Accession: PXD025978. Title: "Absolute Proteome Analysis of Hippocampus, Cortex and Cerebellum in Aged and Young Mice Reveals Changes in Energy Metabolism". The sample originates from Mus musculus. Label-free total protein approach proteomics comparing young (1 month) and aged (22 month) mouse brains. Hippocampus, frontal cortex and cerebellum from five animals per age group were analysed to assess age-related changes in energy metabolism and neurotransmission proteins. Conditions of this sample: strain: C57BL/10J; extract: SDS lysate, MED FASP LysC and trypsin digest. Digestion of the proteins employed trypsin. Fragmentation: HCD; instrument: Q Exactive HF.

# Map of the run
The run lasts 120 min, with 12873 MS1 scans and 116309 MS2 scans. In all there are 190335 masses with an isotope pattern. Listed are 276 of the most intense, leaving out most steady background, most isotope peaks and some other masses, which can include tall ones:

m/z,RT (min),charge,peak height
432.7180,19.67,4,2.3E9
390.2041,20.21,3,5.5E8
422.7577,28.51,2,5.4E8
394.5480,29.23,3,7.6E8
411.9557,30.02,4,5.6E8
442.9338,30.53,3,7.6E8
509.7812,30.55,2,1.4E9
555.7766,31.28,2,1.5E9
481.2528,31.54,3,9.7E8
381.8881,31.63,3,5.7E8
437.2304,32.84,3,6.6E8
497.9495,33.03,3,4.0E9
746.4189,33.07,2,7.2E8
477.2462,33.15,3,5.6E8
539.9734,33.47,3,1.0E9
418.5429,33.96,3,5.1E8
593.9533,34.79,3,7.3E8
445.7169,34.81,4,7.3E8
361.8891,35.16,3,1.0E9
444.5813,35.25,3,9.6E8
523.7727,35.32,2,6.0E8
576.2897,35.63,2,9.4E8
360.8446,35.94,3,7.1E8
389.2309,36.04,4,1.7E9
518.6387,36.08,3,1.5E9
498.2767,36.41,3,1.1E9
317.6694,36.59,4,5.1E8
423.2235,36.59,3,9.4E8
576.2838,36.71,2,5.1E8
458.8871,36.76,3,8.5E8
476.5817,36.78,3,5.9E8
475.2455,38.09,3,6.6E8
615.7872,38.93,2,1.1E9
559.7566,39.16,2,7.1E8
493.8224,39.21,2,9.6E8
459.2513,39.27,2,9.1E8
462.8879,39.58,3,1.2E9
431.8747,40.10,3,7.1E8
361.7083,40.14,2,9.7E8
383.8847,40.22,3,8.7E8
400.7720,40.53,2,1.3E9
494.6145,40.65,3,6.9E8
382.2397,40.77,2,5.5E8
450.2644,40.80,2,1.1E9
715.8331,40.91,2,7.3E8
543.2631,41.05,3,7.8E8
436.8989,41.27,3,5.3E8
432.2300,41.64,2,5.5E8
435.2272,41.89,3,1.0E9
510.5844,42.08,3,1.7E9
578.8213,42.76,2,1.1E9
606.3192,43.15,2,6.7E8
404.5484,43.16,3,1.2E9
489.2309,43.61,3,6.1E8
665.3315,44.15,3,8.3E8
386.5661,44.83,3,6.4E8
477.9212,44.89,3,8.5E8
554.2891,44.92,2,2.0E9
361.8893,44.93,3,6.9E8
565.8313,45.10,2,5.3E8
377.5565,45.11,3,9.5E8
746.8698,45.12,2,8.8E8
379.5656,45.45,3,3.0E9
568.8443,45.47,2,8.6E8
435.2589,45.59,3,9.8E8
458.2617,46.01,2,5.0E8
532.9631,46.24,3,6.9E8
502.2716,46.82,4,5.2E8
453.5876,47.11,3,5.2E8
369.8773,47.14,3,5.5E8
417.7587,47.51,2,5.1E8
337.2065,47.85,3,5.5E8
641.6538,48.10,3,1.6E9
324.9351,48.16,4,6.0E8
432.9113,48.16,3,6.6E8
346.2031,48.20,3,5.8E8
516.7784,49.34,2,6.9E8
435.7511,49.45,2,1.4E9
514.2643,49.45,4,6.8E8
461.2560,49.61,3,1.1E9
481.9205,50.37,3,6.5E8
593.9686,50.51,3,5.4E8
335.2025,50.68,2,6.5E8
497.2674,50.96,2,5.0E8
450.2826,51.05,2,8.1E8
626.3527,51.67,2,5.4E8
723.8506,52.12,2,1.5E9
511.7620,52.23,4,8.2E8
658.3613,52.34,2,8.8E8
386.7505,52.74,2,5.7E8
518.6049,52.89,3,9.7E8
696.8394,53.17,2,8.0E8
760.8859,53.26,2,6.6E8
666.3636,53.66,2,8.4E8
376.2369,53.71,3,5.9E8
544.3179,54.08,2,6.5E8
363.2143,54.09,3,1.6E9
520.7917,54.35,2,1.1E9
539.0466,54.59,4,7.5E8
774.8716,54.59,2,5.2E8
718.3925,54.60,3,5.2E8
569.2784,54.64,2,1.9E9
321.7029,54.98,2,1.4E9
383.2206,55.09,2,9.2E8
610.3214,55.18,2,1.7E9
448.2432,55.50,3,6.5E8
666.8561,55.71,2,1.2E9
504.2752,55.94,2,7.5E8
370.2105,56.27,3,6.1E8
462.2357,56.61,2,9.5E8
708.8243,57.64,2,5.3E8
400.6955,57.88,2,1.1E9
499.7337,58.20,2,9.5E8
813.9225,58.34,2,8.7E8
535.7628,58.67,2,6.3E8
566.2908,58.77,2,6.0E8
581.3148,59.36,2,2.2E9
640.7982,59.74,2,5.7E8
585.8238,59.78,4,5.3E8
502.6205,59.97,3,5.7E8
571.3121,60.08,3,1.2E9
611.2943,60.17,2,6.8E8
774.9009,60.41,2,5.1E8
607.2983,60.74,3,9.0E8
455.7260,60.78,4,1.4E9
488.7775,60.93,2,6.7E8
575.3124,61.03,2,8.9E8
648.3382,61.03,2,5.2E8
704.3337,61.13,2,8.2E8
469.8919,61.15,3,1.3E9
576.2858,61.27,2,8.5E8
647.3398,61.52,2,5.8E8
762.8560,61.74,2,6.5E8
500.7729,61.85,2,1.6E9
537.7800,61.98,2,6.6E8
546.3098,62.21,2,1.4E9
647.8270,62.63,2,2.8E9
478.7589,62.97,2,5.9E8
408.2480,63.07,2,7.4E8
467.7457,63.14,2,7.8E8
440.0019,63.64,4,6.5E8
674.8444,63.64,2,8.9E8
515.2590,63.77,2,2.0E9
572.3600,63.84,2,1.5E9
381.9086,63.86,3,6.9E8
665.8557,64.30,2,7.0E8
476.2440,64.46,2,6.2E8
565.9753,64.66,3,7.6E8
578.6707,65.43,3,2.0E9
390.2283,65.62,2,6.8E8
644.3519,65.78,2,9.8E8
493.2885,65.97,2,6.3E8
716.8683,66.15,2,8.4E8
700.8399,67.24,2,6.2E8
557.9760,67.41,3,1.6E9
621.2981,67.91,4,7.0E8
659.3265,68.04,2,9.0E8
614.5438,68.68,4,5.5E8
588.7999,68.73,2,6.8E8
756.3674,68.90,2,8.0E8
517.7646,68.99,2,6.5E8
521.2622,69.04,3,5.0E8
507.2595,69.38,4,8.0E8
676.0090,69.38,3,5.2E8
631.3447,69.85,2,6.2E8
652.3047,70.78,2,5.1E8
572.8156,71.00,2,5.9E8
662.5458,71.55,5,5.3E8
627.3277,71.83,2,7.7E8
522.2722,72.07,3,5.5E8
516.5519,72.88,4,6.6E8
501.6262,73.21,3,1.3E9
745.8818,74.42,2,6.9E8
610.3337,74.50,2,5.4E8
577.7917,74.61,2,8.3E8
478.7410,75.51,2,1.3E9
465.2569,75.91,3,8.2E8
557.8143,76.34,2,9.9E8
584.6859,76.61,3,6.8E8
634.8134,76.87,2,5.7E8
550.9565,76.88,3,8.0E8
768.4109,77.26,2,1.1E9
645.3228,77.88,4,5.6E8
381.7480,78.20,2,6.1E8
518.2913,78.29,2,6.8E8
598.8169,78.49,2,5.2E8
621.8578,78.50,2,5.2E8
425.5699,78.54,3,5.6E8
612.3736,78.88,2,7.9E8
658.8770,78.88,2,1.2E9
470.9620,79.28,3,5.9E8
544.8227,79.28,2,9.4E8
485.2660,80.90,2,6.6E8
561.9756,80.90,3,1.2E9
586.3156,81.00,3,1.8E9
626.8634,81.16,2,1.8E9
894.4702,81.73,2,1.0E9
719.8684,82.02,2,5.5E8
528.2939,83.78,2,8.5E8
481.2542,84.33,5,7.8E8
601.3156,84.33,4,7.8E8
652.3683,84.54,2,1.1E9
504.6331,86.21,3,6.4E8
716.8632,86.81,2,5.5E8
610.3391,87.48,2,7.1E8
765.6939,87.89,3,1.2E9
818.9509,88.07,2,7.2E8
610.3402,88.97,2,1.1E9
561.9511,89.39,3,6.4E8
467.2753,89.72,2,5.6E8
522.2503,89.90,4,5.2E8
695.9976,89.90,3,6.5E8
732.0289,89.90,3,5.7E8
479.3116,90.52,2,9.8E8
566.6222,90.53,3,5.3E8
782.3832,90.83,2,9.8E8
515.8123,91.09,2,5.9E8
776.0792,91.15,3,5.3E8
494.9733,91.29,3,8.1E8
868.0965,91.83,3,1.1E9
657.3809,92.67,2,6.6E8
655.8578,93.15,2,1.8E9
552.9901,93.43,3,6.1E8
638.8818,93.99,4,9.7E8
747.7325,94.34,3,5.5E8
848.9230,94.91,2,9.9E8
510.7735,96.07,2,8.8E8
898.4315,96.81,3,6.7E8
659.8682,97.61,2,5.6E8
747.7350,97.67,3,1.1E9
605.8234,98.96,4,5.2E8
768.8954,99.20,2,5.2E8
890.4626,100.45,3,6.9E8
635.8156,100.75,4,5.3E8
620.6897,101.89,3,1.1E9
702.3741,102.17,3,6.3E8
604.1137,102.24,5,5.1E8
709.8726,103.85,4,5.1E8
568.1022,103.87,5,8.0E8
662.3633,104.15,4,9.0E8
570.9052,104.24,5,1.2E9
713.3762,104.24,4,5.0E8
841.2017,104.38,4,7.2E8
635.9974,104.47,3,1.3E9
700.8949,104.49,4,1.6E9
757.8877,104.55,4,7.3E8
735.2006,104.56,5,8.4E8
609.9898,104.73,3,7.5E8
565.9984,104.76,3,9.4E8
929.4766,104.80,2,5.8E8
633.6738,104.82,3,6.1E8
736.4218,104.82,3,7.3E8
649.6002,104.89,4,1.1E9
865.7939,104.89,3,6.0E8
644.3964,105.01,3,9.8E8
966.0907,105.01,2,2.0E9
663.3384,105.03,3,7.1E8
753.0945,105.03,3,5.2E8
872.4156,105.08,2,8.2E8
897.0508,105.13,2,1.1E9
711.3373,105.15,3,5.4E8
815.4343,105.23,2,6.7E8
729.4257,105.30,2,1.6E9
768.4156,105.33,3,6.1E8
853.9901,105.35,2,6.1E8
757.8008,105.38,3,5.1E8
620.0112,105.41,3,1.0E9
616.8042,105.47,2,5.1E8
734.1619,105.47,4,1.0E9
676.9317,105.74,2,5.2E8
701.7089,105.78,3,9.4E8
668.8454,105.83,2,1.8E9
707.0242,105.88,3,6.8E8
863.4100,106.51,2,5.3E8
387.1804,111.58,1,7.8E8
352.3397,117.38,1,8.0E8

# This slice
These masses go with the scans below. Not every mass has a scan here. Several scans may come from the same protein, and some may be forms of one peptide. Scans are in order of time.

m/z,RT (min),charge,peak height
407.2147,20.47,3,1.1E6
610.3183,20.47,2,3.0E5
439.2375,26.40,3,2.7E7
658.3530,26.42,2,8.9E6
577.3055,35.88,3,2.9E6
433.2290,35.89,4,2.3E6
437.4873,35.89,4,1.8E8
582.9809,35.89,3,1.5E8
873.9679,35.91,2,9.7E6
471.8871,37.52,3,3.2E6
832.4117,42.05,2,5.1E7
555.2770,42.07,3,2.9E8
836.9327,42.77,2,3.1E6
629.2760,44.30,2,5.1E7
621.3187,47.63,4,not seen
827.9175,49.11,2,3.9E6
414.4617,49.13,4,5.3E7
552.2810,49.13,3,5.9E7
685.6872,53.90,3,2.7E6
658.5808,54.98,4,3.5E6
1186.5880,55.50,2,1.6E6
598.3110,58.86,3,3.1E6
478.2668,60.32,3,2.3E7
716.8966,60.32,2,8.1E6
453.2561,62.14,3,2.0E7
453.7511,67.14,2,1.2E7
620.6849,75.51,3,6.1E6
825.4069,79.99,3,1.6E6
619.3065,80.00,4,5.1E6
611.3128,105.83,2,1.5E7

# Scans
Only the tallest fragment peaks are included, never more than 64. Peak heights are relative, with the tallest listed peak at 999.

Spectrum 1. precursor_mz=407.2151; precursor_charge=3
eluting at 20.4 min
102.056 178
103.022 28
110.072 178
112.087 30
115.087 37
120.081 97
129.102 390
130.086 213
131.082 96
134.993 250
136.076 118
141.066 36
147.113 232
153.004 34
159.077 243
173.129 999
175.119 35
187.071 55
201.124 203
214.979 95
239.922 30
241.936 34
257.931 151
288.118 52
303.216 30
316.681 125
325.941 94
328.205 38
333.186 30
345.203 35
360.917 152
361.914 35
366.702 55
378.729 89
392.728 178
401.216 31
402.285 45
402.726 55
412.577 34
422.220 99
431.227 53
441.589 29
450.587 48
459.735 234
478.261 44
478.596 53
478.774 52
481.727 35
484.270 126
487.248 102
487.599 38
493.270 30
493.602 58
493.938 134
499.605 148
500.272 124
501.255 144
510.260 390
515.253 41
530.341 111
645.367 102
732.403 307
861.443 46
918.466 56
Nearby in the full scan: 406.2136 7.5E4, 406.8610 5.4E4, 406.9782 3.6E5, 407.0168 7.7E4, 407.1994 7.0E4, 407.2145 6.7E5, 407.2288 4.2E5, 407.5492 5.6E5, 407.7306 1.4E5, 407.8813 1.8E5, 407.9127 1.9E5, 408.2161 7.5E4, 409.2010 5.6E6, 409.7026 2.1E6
Putative peptide: SLTGESDQVRK
Assignment confidence: very high, 99%
Other candidates: none close
Fragment matches: 147.11 y1; 303.22 y2; 402.29 y3; 530.34 y4; 645.37 y5; 732.40 y6; 366.70 y6²⁺; 861.44 y7; 431.23 y7²⁺; 918.47 y8; 459.74 y8²⁺; 510.26 y9²⁺; 201.12 b2; 129.10 y1-H2O; 130.09 y1-NH3; 422.22 y7-H2O²⁺; 501.26 y9-H2O²⁺; 173.13 a2; 401.22 p-H2O³⁺; 131.08 int(TG-CO); 141.07 int(TG-H2O); 159.08 int(TG); 187.07 int(GE); 288.12 int(TGE); 102.06 imm(E); 112.09 imm(R-NH3)

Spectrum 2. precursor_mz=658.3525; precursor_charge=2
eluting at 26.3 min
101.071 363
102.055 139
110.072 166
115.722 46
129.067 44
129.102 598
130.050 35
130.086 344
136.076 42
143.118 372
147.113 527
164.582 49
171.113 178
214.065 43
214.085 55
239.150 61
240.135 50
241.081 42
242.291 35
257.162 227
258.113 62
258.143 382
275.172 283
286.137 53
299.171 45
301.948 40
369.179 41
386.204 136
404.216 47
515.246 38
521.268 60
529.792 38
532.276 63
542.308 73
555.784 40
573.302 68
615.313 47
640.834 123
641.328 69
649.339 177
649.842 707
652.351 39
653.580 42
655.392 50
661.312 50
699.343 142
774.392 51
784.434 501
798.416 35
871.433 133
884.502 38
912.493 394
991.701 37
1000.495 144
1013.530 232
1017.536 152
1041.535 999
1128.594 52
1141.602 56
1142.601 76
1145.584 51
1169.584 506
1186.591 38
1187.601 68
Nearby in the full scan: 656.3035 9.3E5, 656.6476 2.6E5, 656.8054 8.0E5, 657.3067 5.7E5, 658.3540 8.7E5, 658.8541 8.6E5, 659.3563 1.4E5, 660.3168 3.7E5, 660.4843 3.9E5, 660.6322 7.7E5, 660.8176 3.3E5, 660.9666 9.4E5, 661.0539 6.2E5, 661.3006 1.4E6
Putative peptide: GLQSRIEQEQK
Assignment confidence: very high, 99%
Other candidates: none close
Fragment matches: 147.11 y1; 275.17 y2; 404.22 y3; 532.28 y4; 661.31 y5; 774.39 y6; 1017.54 y8; 1145.58 y9; 573.30 y9²⁺; 171.11 b2; 299.17 b3; 386.20 b4; 542.31 b5; 655.39 b6; 784.43 b7; 912.49 b8; 1041.54 b9; 521.27 b9²⁺; 1169.58 b10; 129.10 y1-H2O; 130.09 y1-NH3; 257.16 y2-H2O; 258.14 y2-NH3; 515.25 y4-NH3; 1000.50 y8-NH3; 369.18 b4-NH3; 143.12 a2; 884.50 a8; 1141.60 a10; 649.34 p-H2O²⁺; 649.84 p-NH3²⁺; 101.07 imm(Q); 102.06 imm(E); 1142.60 a10 iso1

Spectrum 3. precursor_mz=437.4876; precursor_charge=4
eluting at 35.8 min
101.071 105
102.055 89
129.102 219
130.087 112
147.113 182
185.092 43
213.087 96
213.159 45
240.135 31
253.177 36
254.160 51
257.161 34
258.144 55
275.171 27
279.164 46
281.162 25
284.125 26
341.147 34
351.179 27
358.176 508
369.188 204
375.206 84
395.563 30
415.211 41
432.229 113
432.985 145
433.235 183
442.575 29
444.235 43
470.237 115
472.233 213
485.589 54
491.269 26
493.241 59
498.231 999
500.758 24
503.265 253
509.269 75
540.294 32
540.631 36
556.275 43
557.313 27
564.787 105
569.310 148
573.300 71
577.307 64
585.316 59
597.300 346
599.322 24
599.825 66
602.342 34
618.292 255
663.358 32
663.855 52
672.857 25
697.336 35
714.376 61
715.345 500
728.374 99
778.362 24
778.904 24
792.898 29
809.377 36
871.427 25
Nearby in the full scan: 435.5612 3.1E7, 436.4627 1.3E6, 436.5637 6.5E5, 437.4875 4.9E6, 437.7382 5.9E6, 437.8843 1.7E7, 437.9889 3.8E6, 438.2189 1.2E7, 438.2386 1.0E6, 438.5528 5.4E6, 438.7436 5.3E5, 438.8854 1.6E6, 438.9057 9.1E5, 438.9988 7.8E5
Relative to scan 2, the neutral mass is about 431.23 Da heavier. The peaks in common include scan 2's y1, y2 and y9²⁺. Shifted by that mass: that scan's b2 to 602.34 (b5 here).
Putative peptide: QFRGLQSRIEQEQK
Assignment confidence: very high, 99%
Other candidates: none close
Fragment matches: 147.11 y1; 275.17 y2; 509.27 y8²⁺; 573.30 y9²⁺; 491.27 y12³⁺; 540.29 y13³⁺; 602.34 b5; 129.10 y1-H2O; 130.09 y1-NH3; 257.16 y2-H2O; 258.14 y2-NH3; 500.76 y8-NH3²⁺; 564.79 y9-NH3²⁺; 415.21 b3-NH3; 472.23 b4-NH3; 585.32 b5-NH3; 599.83 b10-NH3²⁺; 663.36 b11-H2O²⁺; 663.86 b11-NH3²⁺; 728.37 b12-NH3²⁺; 101.07 a1; 432.99 p-H2O⁴⁺; 433.24 p-NH3⁴⁺; 102.06 imm(E); 540.63 y13³⁺ iso1

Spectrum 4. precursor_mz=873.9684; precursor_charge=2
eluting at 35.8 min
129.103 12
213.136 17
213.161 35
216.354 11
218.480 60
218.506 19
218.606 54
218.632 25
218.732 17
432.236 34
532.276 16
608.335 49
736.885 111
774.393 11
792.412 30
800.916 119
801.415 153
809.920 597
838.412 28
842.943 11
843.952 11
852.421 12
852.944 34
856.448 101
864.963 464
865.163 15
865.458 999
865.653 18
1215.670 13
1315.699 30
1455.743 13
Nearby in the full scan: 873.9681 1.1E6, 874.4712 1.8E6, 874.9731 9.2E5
Against scan 2, the neutral mass is about 431.23 Da heavier. The peaks in common include scan 2's y4 and y6. Shifted by that mass, divided by the ion's charge: scan 2's b7 to 1215.67 (b10 here), b9²⁺ to 736.89 (b12²⁺ here).
Putative peptide: QFRGLQSRIEQEQK
Assignment confidence: high, 90%
Other candidates: none close
Fragment matches: 532.28 y4; 774.39 y6; 1315.70 y11; 432.24 b3; 1215.67 b10; 608.34 b10²⁺; 736.89 b12²⁺; 800.92 b13²⁺; 129.10 y1-H2O; 1455.74 b12-NH3; 864.96 p-H2O²⁺; 865.46 p-NH3²⁺; 801.42 b13²⁺ iso1

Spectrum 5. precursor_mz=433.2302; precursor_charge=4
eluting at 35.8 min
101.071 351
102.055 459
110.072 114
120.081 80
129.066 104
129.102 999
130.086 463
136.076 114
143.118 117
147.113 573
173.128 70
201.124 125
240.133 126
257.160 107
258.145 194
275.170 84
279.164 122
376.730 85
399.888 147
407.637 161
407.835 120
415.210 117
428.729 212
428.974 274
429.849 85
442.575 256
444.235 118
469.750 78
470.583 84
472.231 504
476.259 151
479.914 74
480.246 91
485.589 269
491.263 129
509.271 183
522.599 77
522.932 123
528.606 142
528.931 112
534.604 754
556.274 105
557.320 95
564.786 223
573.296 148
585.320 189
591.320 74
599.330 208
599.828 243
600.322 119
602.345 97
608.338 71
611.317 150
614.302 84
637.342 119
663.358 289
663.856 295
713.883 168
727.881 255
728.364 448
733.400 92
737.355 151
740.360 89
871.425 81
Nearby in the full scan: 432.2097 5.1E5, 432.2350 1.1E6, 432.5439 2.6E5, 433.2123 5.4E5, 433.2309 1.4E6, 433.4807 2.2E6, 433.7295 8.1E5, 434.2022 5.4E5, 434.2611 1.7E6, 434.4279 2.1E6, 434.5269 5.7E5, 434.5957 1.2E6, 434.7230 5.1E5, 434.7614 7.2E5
Against scan 3, the neutral mass is about 17.03 Da lighter. The peaks in common include that scan's y1, y2, y8²⁺, y9²⁺ and y12³⁺. Shifted by that mass: that scan's b5 to 585.32.
Putative peptide: [Gln->pyro-Glu]-QFRGLQSRIEQEQK
Assignment confidence: very high, 99%
Other candidates: none close
Fragment matches: 147.11 y1; 275.17 y2; 509.27 y8²⁺; 573.30 y9²⁺; 491.26 y12³⁺; 415.21 b3; 472.23 b4; 585.32 b5; 599.83 b10²⁺; 663.86 b11²⁺; 728.36 b12²⁺; 528.61 b13³⁺; 129.10 y1-H2O; 130.09 y1-NH3; 257.16 y2-H2O; 258.15 y2-NH3; 564.79 y9-NH3²⁺; 727.88 y12-NH3²⁺; 469.75 b8-H2O²⁺; 444.24 a4; 557.32 a5; 428.73 p-H2O⁴⁺; 428.97 p-NH3⁴⁺; 101.07 imm(Q); 102.06 imm(E); 120.08 imm(F)

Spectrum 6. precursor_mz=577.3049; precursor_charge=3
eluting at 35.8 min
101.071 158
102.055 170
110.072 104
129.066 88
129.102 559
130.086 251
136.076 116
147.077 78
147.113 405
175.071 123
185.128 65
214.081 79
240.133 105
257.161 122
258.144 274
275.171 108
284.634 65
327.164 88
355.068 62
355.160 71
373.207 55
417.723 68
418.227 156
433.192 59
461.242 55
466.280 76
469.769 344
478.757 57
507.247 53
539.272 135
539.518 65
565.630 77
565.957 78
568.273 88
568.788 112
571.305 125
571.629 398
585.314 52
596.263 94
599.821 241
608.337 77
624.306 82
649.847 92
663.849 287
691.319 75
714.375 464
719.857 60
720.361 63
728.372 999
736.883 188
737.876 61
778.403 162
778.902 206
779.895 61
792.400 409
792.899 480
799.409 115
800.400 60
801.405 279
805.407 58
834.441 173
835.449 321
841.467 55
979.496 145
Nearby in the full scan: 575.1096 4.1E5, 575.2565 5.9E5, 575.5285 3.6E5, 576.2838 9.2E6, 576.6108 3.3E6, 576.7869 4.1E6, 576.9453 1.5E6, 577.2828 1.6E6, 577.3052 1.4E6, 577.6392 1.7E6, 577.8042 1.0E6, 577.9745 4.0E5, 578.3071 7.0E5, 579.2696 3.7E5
Same neutral mass as scan 5, at another charge and at about the same time. Recurring here: that scan's b5, b10²⁺, b11²⁺, b12²⁺, y1 and y2.
Putative peptide: [Gln->pyro-Glu]-QFRGLQSRIEQEQK
Assignment confidence: very high, 99%
Other candidates: none close
Fragment matches: 147.11 y1; 275.17 y2; 585.31 b5; 800.40 b7; 478.76 b8²⁺; 599.82 b10²⁺; 663.85 b11²⁺; 728.37 b12²⁺; 792.40 b13²⁺; 129.10 y1-H2O; 130.09 y1-NH3; 257.16 y2-H2O; 258.14 y2-NH3; 719.86 b12-NH3²⁺; 571.31 p-H2O³⁺; 571.63 p-NH3³⁺; 101.07 imm(Q); 102.06 imm(E); 720.36 b12-NH3²⁺ iso1; 792.90 b13²⁺ iso1

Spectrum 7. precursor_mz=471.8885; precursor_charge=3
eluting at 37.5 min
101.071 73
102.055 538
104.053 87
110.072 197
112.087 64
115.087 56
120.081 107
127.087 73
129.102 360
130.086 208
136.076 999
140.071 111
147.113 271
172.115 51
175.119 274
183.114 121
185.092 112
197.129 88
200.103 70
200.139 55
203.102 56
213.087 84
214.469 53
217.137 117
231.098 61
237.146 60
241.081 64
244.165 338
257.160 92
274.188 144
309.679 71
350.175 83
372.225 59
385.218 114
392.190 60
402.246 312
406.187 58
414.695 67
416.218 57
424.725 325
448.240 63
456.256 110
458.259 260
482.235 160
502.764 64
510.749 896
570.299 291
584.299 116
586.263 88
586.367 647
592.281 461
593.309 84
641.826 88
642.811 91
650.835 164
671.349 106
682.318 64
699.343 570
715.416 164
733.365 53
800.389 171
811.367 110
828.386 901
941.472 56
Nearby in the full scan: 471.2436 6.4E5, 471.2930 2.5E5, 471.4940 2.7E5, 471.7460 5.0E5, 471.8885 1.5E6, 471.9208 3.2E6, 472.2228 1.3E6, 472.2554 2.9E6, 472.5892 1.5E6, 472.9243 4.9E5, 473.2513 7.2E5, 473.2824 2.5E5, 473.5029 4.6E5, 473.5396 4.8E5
Putative peptide: ETYGDTEAICRR
Assignment confidence: very high, 99%
Other candidates: none close
Fragment matches: 175.12 y1; 309.68 y5²⁺; 424.73 y7²⁺; 482.24 y8²⁺; 510.75 y9²⁺; 592.28 y10²⁺; 642.81 y11²⁺; 231.10 b2; 416.22 y3-H2O; 213.09 b2-H2O; 102.06 a1; 203.10 a2; 112.09 imm(R-NH3); 136.08 imm(Y)
Likely interfering peptide: LDRANEEIAQVR, charge 3, m/z 471.92; its peaks: 274.19 y2; 385.22 b3; 402.25 y3; 456.26 b4; 570.30 b5; 586.37 y5; 699.34 b6; 715.42 y6; 828.39 b7; 941.47 b8

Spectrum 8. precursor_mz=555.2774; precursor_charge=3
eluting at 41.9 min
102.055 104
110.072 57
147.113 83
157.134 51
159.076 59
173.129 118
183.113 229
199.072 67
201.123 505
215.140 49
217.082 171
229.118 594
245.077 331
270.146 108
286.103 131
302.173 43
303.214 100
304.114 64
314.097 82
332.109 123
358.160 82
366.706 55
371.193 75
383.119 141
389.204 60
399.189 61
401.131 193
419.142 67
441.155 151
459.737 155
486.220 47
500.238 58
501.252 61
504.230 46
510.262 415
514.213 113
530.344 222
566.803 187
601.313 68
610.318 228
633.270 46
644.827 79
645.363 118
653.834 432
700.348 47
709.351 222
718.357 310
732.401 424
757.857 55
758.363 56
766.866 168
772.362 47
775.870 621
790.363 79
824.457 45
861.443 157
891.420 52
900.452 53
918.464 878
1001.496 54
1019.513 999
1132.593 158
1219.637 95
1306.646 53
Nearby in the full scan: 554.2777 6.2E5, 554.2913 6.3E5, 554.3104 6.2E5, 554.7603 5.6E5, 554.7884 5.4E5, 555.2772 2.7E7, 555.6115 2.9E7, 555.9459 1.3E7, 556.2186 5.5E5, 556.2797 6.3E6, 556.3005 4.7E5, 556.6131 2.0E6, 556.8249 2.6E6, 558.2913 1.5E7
Against scan 1, this peptide measures about 444.19 Da heavier. The peaks in common include that scan's y4, y5, y6, y6²⁺, y7, y8, y8²⁺ and y9²⁺.
Putative peptide: IDESSLTGESDQVRK
Assignment confidence: very high, 99%
Other candidates: none close
Fragment matches: 147.11 y1; 303.21 y2; 530.34 y4; 645.36 y5; 732.40 y6; 366.71 y6²⁺; 861.44 y7; 918.46 y8; 459.74 y8²⁺; 1019.51 y9; 510.26 y9²⁺; 1132.59 y10; 566.80 y10²⁺; 1219.64 y11; 610.32 y11²⁺; 653.83 y12²⁺; 718.36 y13²⁺; 775.87 y14²⁺; 229.12 b2; 358.16 b3; 900.45 y8-H2O; 1001.50 y9-H2O; 501.25 y9-H2O²⁺; 601.31 y11-H2O²⁺; 644.83 y12-H2O²⁺; 709.35 y13-H2O²⁺; 766.87 y14-H2O²⁺; 514.21 b5-H2O; 201.12 a2; 159.08 int(TG); 199.07 int(ES-H2O); 215.14 int(LT); 217.08 int(ES); 245.08 int(DE); 286.10 int(ESS-H2O); 302.17 int(SLT); 304.11 int(ESS); 314.10 int(DES-H2O); 332.11 int(DES); 389.20 int(SSLT); 419.14 int(DESS); 102.06 imm(E)

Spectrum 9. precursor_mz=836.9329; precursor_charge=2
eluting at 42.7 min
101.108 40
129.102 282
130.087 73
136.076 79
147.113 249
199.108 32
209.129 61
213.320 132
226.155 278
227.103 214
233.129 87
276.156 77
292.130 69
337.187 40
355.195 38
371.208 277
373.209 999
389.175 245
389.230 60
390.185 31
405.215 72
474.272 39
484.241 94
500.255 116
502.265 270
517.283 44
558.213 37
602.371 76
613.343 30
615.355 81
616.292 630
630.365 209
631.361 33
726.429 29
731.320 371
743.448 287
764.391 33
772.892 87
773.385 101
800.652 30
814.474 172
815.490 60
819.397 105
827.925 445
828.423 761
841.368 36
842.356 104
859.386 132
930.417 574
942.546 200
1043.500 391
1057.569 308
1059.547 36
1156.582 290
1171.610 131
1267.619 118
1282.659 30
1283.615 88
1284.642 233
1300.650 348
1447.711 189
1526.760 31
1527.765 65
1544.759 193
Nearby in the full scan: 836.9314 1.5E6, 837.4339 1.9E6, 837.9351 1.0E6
Putative peptide: KPYQLIAQDNEPEK
Assignment confidence: very high, 99%
Other candidates: none close
Fragment matches: 147.11 y1; 276.16 y2; 373.21 y3; 616.29 y5; 731.32 y6; 859.39 y7; 930.42 y8; 1043.50 y9; 1156.58 y10; 1284.64 y11; 1447.71 y12; 1544.76 y13; 772.89 y13²⁺; 226.16 b2; 517.28 b4; 630.37 b5; 743.45 b6; 814.47 b7; 942.55 b8; 1057.57 b9; 1171.61 b10; 1300.65 b11; 1526.76 b13; 129.10 y1-H2O; 130.09 y1-NH3; 355.20 y3-H2O; 484.24 y4-H2O; 841.37 y7-H2O; 842.36 y7-NH3; 1267.62 y11-NH3; 209.13 b2-NH3; 371.21 b3-H2O; 500.26 b4-NH3; 613.34 b5-NH3; 726.43 b6-NH3; 1282.66 b11-H2O; 1283.62 b11-NH3; 101.11 a1; 602.37 a5; 827.93 p-H2O²⁺; 828.42 p-NH3²⁺; 199.11 int(EP-CO); 227.10 int(EP); 292.13 int(YQ); 405.22 int(YQL); 502.27 int(PYQL); 615.36 int(PYQLI); 136.08 imm(Y)

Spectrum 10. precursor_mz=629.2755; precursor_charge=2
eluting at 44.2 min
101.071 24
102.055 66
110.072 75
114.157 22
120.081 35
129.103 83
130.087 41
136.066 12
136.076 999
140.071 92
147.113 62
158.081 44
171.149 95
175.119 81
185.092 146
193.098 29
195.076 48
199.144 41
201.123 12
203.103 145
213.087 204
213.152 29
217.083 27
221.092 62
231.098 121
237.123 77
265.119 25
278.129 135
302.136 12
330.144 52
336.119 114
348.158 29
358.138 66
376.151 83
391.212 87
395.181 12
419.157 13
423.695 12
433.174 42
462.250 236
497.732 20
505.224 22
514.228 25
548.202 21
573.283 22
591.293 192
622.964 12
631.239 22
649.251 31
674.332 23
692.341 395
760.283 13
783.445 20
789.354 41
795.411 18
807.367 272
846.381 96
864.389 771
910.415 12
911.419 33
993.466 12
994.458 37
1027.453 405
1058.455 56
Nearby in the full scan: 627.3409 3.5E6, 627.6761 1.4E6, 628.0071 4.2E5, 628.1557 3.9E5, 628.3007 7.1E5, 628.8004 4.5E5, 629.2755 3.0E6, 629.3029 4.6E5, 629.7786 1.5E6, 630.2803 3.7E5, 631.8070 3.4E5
Against scan 7, the neutral mass is about 156.11 Da lighter. Recurring here: scan 7's b2 and y1. Shifted by that mass, divided by the ion's charge: that scan's y10²⁺ to 514.23 (y9²⁺ here).
Putative peptide: ETYGDTEAICR
Assignment confidence: very high, 99%
Other candidates: none close
Fragment matches: 175.12 y1; 278.13 y2; 391.21 y3; 462.25 y4; 591.29 y5; 692.34 y6; 807.37 y7; 864.39 y8; 1027.45 y9; 514.23 y9²⁺; 231.10 b2; 573.28 y5-H2O; 674.33 y6-H2O; 789.35 y7-H2O; 395.18 y7-H2O²⁺; 846.38 y8-H2O; 423.70 y8-H2O²⁺; 505.22 y9-H2O²⁺; 213.09 b2-H2O; 376.15 b3-H2O; 433.17 b4-H2O; 548.20 b5-H2O; 649.25 b6-H2O; 102.06 a1; 203.10 a2; 193.10 int(YG-CO); 217.08 int(DT); 221.09 int(YG); 237.12 int(TY-CO); 265.12 int(TY); 302.14 int(TEA); 336.12 int(YGD); 136.08 imm(Y)

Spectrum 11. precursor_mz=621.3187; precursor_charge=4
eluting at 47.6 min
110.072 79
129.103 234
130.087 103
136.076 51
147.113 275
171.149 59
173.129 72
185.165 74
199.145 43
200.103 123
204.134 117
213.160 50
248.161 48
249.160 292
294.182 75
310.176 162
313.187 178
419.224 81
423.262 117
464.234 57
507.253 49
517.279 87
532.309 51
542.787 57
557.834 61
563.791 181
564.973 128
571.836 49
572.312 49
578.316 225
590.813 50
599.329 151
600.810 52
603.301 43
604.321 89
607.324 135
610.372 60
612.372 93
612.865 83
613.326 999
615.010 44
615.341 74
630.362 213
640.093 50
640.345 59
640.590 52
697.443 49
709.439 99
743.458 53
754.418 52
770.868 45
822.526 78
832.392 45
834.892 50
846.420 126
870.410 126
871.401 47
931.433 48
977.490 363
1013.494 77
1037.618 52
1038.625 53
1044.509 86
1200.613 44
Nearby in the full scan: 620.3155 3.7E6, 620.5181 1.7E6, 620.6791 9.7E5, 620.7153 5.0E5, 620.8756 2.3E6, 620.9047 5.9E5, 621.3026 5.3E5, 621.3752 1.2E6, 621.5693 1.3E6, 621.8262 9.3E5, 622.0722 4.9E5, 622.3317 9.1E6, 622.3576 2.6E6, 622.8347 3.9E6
Putative peptide: KPYQLIAQD[Dehydrated]NEPEKPVADSETK
Assignment confidence: very low, 30%
Other candidates: KPYQLIAQDNE[Dehydrated]PEKPVADSETK (very low, 10%)
Fragment matches under the best match: 147.11 y1; 248.16 y2; 464.23 y4; 846.42 y8; 1200.61 y11; 600.81 y11²⁺; 770.87 y14²⁺; 834.89 y15²⁺; 870.41 y16²⁺; 517.28 b4; 630.36 b5; 129.10 y1-H2O; 130.09 y1-NH3; 313.19 int(IAQ); 136.08 imm(Y)

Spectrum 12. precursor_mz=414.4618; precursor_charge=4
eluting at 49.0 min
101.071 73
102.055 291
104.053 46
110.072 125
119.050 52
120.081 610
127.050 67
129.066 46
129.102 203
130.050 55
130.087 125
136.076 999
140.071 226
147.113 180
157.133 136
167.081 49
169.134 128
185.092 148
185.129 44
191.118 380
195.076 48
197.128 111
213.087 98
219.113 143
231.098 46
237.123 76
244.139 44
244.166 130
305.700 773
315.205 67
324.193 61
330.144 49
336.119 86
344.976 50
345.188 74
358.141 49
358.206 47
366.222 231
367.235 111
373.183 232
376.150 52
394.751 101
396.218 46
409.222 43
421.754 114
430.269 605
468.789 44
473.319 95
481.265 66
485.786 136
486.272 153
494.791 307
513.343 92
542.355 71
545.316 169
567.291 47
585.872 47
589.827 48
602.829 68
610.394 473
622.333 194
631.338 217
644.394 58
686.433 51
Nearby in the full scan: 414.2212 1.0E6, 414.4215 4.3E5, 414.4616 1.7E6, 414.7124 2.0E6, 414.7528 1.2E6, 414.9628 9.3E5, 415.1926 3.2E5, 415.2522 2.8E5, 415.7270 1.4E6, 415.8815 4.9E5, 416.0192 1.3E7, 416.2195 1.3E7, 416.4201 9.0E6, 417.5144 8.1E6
Against scan 7, the neutral mass is about 241.17 Da heavier. The peaks in common include scan 7's b2. Moved by the same mass, divided by the ion's charge: scan 7's y5²⁺ to 430.27 (y7²⁺ here), y7²⁺ to 545.32 (y9²⁺ here), y8²⁺ to 602.83 (y10²⁺ here), y9²⁺ to 631.34 (y11²⁺ here).
Putative peptide: ETYGDTEAICRRLK
Assignment confidence: very high, 99%
Other candidates: none close
Fragment matches: 147.11 y1; 394.75 y6²⁺; 430.27 y7²⁺; 494.79 y8²⁺; 545.32 y9²⁺; 602.83 y10²⁺; 631.34 y11²⁺; 231.10 b2; 129.10 y1-H2O; 130.09 y1-NH3; 421.75 y7-NH3²⁺; 485.79 y8-H2O²⁺; 622.33 y11-H2O²⁺; 213.09 b2-H2O; 376.15 b3-H2O; 102.06 a1; 336.12 int(YGD); 136.08 imm(Y)
Likely interfering peptide: RSELEEQQMHLNVGLRK, charge 5, m/z 414.22; its peaks: 244.14 b2; 373.18 b3; 473.32 y4; 486.27 b4; 686.43 y6

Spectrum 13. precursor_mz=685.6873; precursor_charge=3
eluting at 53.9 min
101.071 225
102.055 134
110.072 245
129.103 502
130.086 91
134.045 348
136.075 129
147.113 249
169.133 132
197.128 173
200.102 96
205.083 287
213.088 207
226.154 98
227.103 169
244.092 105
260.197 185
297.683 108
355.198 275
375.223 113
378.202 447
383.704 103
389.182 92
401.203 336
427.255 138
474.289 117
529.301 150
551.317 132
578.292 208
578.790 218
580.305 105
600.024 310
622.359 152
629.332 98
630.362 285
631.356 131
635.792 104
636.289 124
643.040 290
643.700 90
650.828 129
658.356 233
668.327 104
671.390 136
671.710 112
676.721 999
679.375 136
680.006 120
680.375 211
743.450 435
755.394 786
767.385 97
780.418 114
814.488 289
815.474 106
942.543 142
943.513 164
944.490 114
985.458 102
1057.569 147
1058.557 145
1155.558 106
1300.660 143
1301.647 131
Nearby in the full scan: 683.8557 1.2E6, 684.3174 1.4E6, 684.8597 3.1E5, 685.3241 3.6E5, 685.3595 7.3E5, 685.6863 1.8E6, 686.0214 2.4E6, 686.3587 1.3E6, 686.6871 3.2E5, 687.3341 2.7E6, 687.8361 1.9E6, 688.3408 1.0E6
Compared with scan 9, the neutral mass is about 382.19 Da heavier. The peaks in common include that scan's b2, b5, b6, b7, b8, b9 and b11. Moved by the same mass: scan 9's y1 to 529.30 (y5 here), y3 to 755.39 (y7 here).
Putative peptide: KPYQLIAQDNEPEKPVAD
Assignment confidence: very high, 99%
Other candidates: none close
Fragment matches: 134.05 y1; 205.08 y2; 401.20 y4; 529.30 y5; 755.39 y7; 378.20 y7²⁺; 226.15 b2; 630.36 b5; 743.45 b6; 814.49 b7; 942.54 b8; 1057.57 b9; 1300.66 b11; 650.83 b11²⁺; 680.01 p-NH3³⁺; 355.20 int(PEK); 389.18 int(PYQ); 551.32 int(PEKPV); 622.36 int(PEKPVA); 101.07 imm(Q); 102.06 imm(E); 136.08 imm(Y)

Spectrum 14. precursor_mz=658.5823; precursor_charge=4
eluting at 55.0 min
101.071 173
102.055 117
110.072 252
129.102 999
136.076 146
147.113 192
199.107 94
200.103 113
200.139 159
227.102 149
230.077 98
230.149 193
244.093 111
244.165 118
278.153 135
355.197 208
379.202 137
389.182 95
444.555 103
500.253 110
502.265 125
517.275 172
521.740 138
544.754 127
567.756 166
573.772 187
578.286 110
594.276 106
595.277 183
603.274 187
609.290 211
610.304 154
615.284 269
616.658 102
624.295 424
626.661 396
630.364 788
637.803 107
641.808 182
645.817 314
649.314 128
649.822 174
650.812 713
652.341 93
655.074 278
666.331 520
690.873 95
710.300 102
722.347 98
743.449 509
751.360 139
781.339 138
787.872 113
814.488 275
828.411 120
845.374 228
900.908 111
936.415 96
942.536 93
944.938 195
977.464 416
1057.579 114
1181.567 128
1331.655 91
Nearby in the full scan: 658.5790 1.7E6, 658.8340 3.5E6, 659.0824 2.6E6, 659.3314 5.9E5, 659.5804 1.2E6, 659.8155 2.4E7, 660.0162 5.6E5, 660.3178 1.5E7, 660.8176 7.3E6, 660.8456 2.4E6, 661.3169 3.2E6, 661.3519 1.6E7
Relative to scan 13, the neutral mass is about 576.26 Da heavier. The peaks in common include that scan's b5, b6, b7, b8 and b9. Shifted by that mass, divided by the ion's charge: that scan's y1 to 710.30 (y6 here), y2 to 781.34 (y7 here), y4 to 977.46 (y9 here), y7 to 1331.66 (y12 here), y7²⁺ to 666.33 (y12²⁺ here).
Putative peptide: KPYQLIAQDNEPEKPVADSETKM
Assignment confidence: very high, 99%
Other candidates: none close
Fragment matches: 278.15 y2; 379.20 y3; 595.28 y5; 710.30 y6; 781.34 y7; 977.46 y9; 1331.66 y12; 666.33 y12²⁺; 444.56 y12³⁺; 787.87 y14²⁺; 845.37 y15²⁺; 944.94 y17²⁺; 517.28 b4; 630.36 b5; 743.45 b6; 814.49 b7; 942.54 b8; 1057.58 b9; 609.29 y11-NH3²⁺; 722.35 y13-NH3²⁺; 900.91 y16-NH3²⁺; 936.42 y17-NH3²⁺; 500.25 b4-NH3; 355.20 int(PEK); 389.18 int(PYQ); 502.27 int(PYQL); 101.07 imm(Q); 102.06 imm(E); 136.08 imm(Y)

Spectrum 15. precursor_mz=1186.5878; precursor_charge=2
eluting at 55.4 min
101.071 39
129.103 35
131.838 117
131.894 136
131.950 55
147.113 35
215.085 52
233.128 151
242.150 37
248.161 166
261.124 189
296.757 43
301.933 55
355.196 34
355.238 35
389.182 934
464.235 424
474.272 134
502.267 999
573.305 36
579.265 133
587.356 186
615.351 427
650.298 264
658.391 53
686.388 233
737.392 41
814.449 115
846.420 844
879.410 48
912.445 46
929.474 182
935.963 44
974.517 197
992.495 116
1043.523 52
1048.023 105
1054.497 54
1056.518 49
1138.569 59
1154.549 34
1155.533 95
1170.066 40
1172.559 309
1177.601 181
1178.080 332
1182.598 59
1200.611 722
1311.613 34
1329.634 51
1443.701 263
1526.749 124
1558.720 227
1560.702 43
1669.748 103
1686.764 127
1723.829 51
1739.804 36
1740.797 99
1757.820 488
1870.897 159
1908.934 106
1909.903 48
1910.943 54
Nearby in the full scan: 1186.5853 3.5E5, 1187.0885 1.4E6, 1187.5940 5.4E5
Putative peptide: PYQLIAQDNEPEKPVADSETK
Assignment confidence: very high, 99%
Other candidates: none close
Fragment matches: 147.11 y1; 248.16 y2; 464.24 y4; 579.27 y5; 650.30 y6; 846.42 y8; 974.52 y9; 1200.61 y11; 1443.70 y13; 1558.72 y14; 1757.82 y16; 879.41 y16²⁺; 1870.90 y17; 935.96 y17²⁺; 992.50 y18²⁺; 1056.52 y19²⁺; 261.12 b2; 389.18 b3; 502.27 b4; 615.35 b5; 686.39 b6; 814.45 b7; 929.47 b8; 1043.52 b9; 1172.56 b10; 1526.75 b13; 1908.93 b17; 129.10 y1-H2O; 1182.60 y11-H2O; 1669.75 y15-NH3; 1739.80 y16-H2O; 1740.80 y16-NH3; 1048.02 y19-NH3²⁺; 912.45 b8-NH3; 1154.55 b10-H2O; 1155.53 b10-NH3; 1054.50 b19-NH3²⁺; 233.13 a2; 474.27 a4; 587.36 a5; 658.39 a6; 1178.08 p-NH3²⁺; 242.15 int(QL); 355.20 int(PEK); 101.07 imm(Q)

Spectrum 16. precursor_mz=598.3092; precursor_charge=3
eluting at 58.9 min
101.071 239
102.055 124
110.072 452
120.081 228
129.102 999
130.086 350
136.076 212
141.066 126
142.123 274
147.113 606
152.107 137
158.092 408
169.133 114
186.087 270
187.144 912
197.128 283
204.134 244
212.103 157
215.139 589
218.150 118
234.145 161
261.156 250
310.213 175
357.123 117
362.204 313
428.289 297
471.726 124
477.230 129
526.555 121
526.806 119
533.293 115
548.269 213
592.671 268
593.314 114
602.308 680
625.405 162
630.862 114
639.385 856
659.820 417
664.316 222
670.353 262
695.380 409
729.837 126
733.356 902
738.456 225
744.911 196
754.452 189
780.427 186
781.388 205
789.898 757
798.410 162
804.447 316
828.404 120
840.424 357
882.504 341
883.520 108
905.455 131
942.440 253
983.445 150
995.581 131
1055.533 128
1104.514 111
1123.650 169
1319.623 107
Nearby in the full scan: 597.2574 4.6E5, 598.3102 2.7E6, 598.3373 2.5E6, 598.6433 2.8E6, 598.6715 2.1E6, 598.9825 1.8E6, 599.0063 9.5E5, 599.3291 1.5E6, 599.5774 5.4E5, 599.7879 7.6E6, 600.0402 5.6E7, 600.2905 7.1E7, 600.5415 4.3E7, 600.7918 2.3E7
Putative peptide: LTIFDARQNSVADTNK
Assignment confidence: high, 90%
Other candidates: none close
Fragment matches: 147.11 y1; 261.16 y2; 362.20 y3; 477.23 y4; 548.27 y5; 602.31 y11²⁺; 659.82 y12²⁺; 733.36 y13²⁺; 789.90 y14²⁺; 840.42 y15²⁺; 215.14 b2; 129.10 y1-H2O; 130.09 y1-NH3; 781.39 y14-NH3²⁺; 197.13 b2-H2O; 310.21 b3-H2O; 187.14 a2; 101.07 imm(Q); 120.08 imm(F)
Likely interfering peptide: IRLLEEQLQHEVASK, charge 3, m/z 598.34; its peaks: 234.15 y2; 533.29 y5; 625.41 b5; 670.35 y6; 798.41 y7; 882.50 b7; 1123.65 b9

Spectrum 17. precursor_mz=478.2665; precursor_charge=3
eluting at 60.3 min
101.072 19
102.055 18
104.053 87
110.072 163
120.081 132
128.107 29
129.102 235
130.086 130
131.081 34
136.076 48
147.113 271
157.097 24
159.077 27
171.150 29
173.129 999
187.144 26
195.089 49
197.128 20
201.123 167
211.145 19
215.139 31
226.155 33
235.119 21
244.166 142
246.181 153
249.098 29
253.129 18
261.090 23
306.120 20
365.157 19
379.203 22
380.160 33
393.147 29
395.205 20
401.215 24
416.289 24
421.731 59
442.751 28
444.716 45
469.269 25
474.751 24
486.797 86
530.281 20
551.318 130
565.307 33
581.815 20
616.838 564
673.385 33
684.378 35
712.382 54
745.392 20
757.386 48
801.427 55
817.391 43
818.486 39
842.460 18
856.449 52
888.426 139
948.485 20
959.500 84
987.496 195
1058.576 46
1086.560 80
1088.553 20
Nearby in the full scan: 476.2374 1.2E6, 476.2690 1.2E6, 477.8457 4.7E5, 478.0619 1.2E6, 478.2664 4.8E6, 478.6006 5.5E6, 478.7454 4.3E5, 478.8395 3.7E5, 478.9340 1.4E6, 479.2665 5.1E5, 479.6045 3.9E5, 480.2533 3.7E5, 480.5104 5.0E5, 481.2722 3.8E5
Putative peptide: SLMELRGTEAVVK
Assignment confidence: very high, 99%
Other candidates: none close
Fragment matches: 147.11 y1; 246.18 y2; 173.13 y3²⁺; 416.29 y4; 486.80 y9²⁺; 551.32 y10²⁺; 616.84 y11²⁺; 673.39 y12²⁺; 201.12 b2; 129.10 y1-H2O; 130.09 y1-NH3; 712.38 b6-H2O; 131.08 int(GT-CO); 159.08 int(GT); 261.09 int(ME); 102.06 imm(E); 104.05 imm(M)

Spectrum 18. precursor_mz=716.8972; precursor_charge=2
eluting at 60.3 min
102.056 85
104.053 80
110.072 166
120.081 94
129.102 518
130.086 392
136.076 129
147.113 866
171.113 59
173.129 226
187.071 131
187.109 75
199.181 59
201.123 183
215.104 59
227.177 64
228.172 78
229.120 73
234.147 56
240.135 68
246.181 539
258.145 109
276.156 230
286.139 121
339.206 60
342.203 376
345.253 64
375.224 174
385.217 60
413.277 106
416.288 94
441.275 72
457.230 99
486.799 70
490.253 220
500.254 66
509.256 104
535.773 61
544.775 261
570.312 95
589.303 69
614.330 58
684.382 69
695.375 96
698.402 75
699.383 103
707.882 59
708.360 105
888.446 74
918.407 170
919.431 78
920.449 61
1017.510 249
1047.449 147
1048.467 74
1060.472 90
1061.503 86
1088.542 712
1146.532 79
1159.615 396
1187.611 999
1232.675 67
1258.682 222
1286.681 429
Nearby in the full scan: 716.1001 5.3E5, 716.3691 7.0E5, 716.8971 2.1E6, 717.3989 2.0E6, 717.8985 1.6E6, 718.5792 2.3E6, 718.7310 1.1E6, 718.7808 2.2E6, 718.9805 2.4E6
The same neutral mass as scan 17, at another charge and at about the same time. Shared peaks include that scan's b2, y1, y2, y4 and y9²⁺.
Putative peptide: SLMELRGTEAVVK
Assignment confidence: very high, 98%
Other candidates: none close
Fragment matches: 147.11 y1; 246.18 y2; 345.25 y3; 416.29 y4; 486.80 y9²⁺; 1232.68 y11; 201.12 b2; 1017.51 b9; 509.26 b9²⁺; 1088.54 b10; 544.78 b10²⁺; 1187.61 b11; 1286.68 b12; 129.10 y1-H2O; 130.09 y1-NH3; 228.17 y2-H2O; 500.25 b9-H2O²⁺; 535.77 b10-H2O²⁺; 173.13 a2; 1159.62 a11; 1258.68 a12; 171.11 int(AV); 102.06 imm(E); 104.05 imm(M)

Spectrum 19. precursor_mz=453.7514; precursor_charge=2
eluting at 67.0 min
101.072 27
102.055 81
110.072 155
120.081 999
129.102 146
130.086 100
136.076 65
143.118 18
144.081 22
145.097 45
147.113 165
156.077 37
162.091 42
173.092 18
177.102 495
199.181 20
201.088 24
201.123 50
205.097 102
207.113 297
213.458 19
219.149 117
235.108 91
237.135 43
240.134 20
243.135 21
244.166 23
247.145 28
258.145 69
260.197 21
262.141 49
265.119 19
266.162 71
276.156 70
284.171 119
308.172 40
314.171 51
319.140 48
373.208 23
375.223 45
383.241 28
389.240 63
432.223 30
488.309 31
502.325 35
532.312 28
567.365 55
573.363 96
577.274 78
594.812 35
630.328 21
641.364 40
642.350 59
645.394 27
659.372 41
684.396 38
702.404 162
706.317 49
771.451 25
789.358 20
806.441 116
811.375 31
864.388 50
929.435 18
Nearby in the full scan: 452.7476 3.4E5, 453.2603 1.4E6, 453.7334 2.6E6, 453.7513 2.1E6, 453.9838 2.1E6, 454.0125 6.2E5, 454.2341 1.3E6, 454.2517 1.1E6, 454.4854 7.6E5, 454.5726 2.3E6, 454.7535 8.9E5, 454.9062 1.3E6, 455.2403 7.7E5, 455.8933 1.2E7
Putative peptide: GFEALIEK
Assignment confidence: very high, 99%
Other candidates: none close
Fragment matches: 147.11 y1; 276.16 y2; 389.24 y3; 502.33 y4; 573.36 y5; 702.40 y6; 205.10 b2; 129.10 y1-H2O; 130.09 y1-NH3; 258.15 y2-H2O; 684.40 y6-H2O; 177.10 a2; 173.09 int(EA-CO); 201.09 int(EA); 243.14 int(IE); 314.17 int(EAL); 102.06 imm(E); 120.08 imm(F)
Likely interfering peptide: SFFRASDETGFIAVHK, charge 4, m/z 453.73; its peaks: 235.11 b2; 284.17 y2; 383.24 y3; 567.37 y5; 771.45 y7; 811.38 b7

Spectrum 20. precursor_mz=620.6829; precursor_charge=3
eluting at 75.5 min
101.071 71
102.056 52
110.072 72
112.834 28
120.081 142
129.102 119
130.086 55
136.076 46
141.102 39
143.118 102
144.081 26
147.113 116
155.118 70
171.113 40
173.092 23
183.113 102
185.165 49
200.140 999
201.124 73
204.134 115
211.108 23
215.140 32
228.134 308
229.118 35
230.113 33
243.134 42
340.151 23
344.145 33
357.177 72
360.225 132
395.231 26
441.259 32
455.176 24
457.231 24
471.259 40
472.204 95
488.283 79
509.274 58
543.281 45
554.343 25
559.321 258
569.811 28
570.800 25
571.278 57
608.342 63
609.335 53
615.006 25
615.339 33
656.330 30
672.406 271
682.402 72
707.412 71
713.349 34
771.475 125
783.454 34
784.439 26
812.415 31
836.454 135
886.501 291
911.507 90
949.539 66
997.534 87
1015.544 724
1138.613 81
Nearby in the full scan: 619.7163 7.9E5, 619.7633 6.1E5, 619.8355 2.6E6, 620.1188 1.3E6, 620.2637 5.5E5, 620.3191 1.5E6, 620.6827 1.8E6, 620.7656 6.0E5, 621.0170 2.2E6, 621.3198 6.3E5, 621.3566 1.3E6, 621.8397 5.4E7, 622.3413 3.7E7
Putative peptide: GLNRIQTQIEVVNTFK
Assignment confidence: very high, 99%
Other candidates: none close
Fragment matches: 147.11 y1; 395.23 y3; 509.27 y4; 608.34 y5; 707.41 y6; 836.45 y7; 949.54 y8; 171.11 b2; 441.26 b4; 554.34 b5; 682.40 b6; 783.45 b7; 911.51 b8; 129.10 y1-H2O; 130.09 y1-NH3; 143.12 a2; 615.01 p-NH3³⁺; 101.07 imm(Q); 102.06 imm(E); 120.08 imm(F); 615.34 p-NH3³⁺ iso1

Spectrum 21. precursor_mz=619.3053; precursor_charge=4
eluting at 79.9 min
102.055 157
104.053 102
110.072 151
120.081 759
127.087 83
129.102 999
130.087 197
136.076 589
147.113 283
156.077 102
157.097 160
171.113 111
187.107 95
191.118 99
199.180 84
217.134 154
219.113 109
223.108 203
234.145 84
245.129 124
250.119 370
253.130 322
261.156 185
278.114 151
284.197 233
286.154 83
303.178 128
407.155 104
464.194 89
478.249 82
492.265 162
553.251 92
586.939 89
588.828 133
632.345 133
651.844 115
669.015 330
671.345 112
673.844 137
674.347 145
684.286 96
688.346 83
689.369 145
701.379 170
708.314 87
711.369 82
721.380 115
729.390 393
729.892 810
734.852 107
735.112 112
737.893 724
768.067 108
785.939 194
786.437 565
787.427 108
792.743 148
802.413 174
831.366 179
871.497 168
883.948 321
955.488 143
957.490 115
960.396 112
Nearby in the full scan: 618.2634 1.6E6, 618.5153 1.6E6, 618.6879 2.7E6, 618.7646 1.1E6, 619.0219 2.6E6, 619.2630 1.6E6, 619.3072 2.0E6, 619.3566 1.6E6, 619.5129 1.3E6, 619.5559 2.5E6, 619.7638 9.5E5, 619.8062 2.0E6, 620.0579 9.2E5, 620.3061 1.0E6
Putative peptide: FAMNPFYEPNSPIRSSAFDRK
Assignment confidence: very high, 99%
Other candidates: none close
Fragment matches: 147.11 y1; 588.83 y10²⁺; 632.35 y11²⁺; 689.37 y12²⁺; 737.89 y13²⁺; 492.27 y13³⁺; 802.41 y14²⁺; 883.95 y15²⁺; 957.49 y16²⁺; 219.11 b2; 464.19 b4; 708.31 b6; 129.10 y1-H2O; 130.09 y1-NH3; 191.12 a2; 102.06 imm(E); 104.05 imm(M); 120.08 imm(F); 136.08 imm(Y)

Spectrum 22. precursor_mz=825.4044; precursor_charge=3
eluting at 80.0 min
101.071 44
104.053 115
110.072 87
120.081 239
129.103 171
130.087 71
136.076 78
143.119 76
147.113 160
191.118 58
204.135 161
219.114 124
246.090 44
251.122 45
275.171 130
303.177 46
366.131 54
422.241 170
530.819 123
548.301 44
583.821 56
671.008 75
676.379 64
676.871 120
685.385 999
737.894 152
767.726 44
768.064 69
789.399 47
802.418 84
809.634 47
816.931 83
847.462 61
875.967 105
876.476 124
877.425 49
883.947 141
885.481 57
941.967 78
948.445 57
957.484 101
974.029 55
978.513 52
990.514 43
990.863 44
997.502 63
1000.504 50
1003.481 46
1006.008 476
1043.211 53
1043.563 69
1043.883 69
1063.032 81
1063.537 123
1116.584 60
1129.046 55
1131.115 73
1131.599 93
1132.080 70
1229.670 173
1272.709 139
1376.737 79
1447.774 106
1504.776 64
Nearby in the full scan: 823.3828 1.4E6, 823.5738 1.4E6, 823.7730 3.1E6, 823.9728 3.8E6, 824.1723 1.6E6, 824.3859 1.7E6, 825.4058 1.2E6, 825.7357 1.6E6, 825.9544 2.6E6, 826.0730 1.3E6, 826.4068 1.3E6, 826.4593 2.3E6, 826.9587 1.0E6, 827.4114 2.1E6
Same neutral mass as scan 21, at another charge and at about the same time. Shared peaks include that scan's b2, y1, y13²⁺, y14²⁺, y15²⁺ and y16²⁺.
Putative peptide: FAMNPFYEPNSPIRSSAFDRK
Assignment confidence: high, 90%
Other candidates: none close
Fragment matches: 147.11 y1; 737.89 y13²⁺; 802.42 y14²⁺; 883.95 y15²⁺; 957.48 y16²⁺; 1006.01 y17²⁺; 1063.03 y18²⁺; 219.11 b2; 129.10 y1-H2O; 130.09 y1-NH3; 997.50 y17-NH3²⁺; 191.12 a2; 104.05 imm(M); 120.08 imm(F); 136.08 imm(Y); 1063.54 y18²⁺ iso1

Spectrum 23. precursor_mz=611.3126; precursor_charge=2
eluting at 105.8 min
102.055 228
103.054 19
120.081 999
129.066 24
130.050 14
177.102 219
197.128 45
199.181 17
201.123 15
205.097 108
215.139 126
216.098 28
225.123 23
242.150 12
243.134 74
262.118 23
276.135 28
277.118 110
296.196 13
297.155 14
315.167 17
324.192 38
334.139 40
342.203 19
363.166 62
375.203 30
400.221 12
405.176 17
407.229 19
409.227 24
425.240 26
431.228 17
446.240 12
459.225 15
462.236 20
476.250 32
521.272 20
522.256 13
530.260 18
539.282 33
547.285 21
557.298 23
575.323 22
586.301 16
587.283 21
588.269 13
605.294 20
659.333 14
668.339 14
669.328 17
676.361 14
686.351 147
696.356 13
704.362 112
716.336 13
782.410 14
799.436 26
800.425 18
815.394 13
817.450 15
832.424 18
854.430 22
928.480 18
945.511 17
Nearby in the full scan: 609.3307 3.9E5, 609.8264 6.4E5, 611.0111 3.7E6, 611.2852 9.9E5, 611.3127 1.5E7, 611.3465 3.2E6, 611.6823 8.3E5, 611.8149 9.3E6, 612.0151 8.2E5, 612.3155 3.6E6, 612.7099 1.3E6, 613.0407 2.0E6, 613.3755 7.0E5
Relative to scan 19, this peptide measures about 315.12 Da heavier. The peaks in common include that scan's b2. Shifted by that mass: scan 19's y1 to 462.24 (y3 here), y3 to 704.36 (y5 here), y4 to 817.45 (y6 here).
Putative peptide: GFEALIEKEW
Assignment confidence: high, 90%
Other candidates: none close
Fragment matches: 462.24 y3; 704.36 y5; 817.45 y6; 409.23 y6²⁺; 205.10 b2; 334.14 b3; 405.18 b4; 686.35 y5-H2O; 799.44 y6-H2O; 800.43 y6-NH3; 400.22 y6-H2O²⁺; 177.10 a2; 215.14 int(IE-CO); 225.12 int(IE-H2O); 243.13 int(IE); 277.12 int(FE); 102.06 imm(E); 120.08 imm(F)

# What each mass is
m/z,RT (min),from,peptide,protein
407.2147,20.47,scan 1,SLTGESDQVRK,Atp2b2
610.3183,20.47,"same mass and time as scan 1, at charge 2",SLTGESDQVRK,Atp2b2
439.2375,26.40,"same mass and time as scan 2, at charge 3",GLQSRIEQEQK,Atp2b2 (or a close relative)
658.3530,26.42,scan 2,GLQSRIEQEQK,Atp2b2 (or a close relative)
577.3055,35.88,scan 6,[Gln->pyro-Glu]-QFRGLQSRIEQEQK,Atp2b2 (or a close relative)
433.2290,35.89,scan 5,[Gln->pyro-Glu]-QFRGLQSRIEQEQK,Atp2b2 (or a close relative)
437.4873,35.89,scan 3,QFRGLQSRIEQEQK,Atp2b2 (or a close relative)
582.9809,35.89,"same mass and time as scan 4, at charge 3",QFRGLQSRIEQEQK,Atp2b2 (or a close relative)
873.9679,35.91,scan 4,QFRGLQSRIEQEQK,Atp2b2 (or a close relative)
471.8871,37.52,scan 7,ETYGDTEAICRR,Atp2b2
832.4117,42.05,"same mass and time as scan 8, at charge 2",IDESSLTGESDQVRK,Atp2b2
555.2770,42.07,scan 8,IDESSLTGESDQVRK,Atp2b2
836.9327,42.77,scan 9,KPYQLIAQDNEPEK,Slc1a3
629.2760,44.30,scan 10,ETYGDTEAICR,Atp2b2
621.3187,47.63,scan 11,KPYQLIAQD[Dehydrated]NEPEKPVADSETK (only a guess),"Slc1a3, if the peptide is right"
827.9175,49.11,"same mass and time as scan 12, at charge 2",ETYGDTEAICRRLK,Atp2b2
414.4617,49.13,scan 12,ETYGDTEAICRRLK,Atp2b2
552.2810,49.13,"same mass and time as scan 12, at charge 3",ETYGDTEAICRRLK,Atp2b2
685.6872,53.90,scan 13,KPYQLIAQDNEPEKPVAD,Slc1a3
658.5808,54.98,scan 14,KPYQLIAQDNEPEKPVADSETKM,Slc1a3
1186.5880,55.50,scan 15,PYQLIAQDNEPEKPVADSETK,Slc1a3
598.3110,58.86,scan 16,LTIFDARQNSVADTNK,Mtmr1
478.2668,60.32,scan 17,SLMELRGTEAVVK,Atp2b2
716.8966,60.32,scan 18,SLMELRGTEAVVK,Atp2b2
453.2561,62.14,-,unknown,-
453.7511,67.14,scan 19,GFEALIEK,Mtmr1
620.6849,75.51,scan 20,GLNRIQTQIEVVNTFK,a variant or close relative of Atp2b2
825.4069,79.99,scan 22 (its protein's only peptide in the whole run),FAMNPFYEPNSPIRSSAFDRK,Trappc2 (rests on one peptide)
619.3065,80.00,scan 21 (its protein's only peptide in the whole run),FAMNPFYEPNSPIRSSAFDRK,Trappc2 (rests on one peptide)
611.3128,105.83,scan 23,GFEALIEKEW,Mtmr1

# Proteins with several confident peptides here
- Scans 1, 2, 3, 4, 5, 6, 7, 8, 10, 12, 17, 18 and 20: 9 peptides of Plasma membrane calcium-transporting ATPase 2 (Atp2b2, Q9R0K7) or of its close relatives.
- Scans 9, 13, 14 and 15: 4 peptides of Excitatory amino acid transporter 1 (Slc1a3, P56564). These scans cover residues 521-543 of its 543 residues. Scan 11 may belong here too.
- Scans 16, 19 and 23: 3 peptides of Phosphatidylinositol-3-phosphate phosphatase MTMR1 (Mtmr1, Q9Z2C4). These scans cover residues 341-356 and 469-478 of its 669 residues.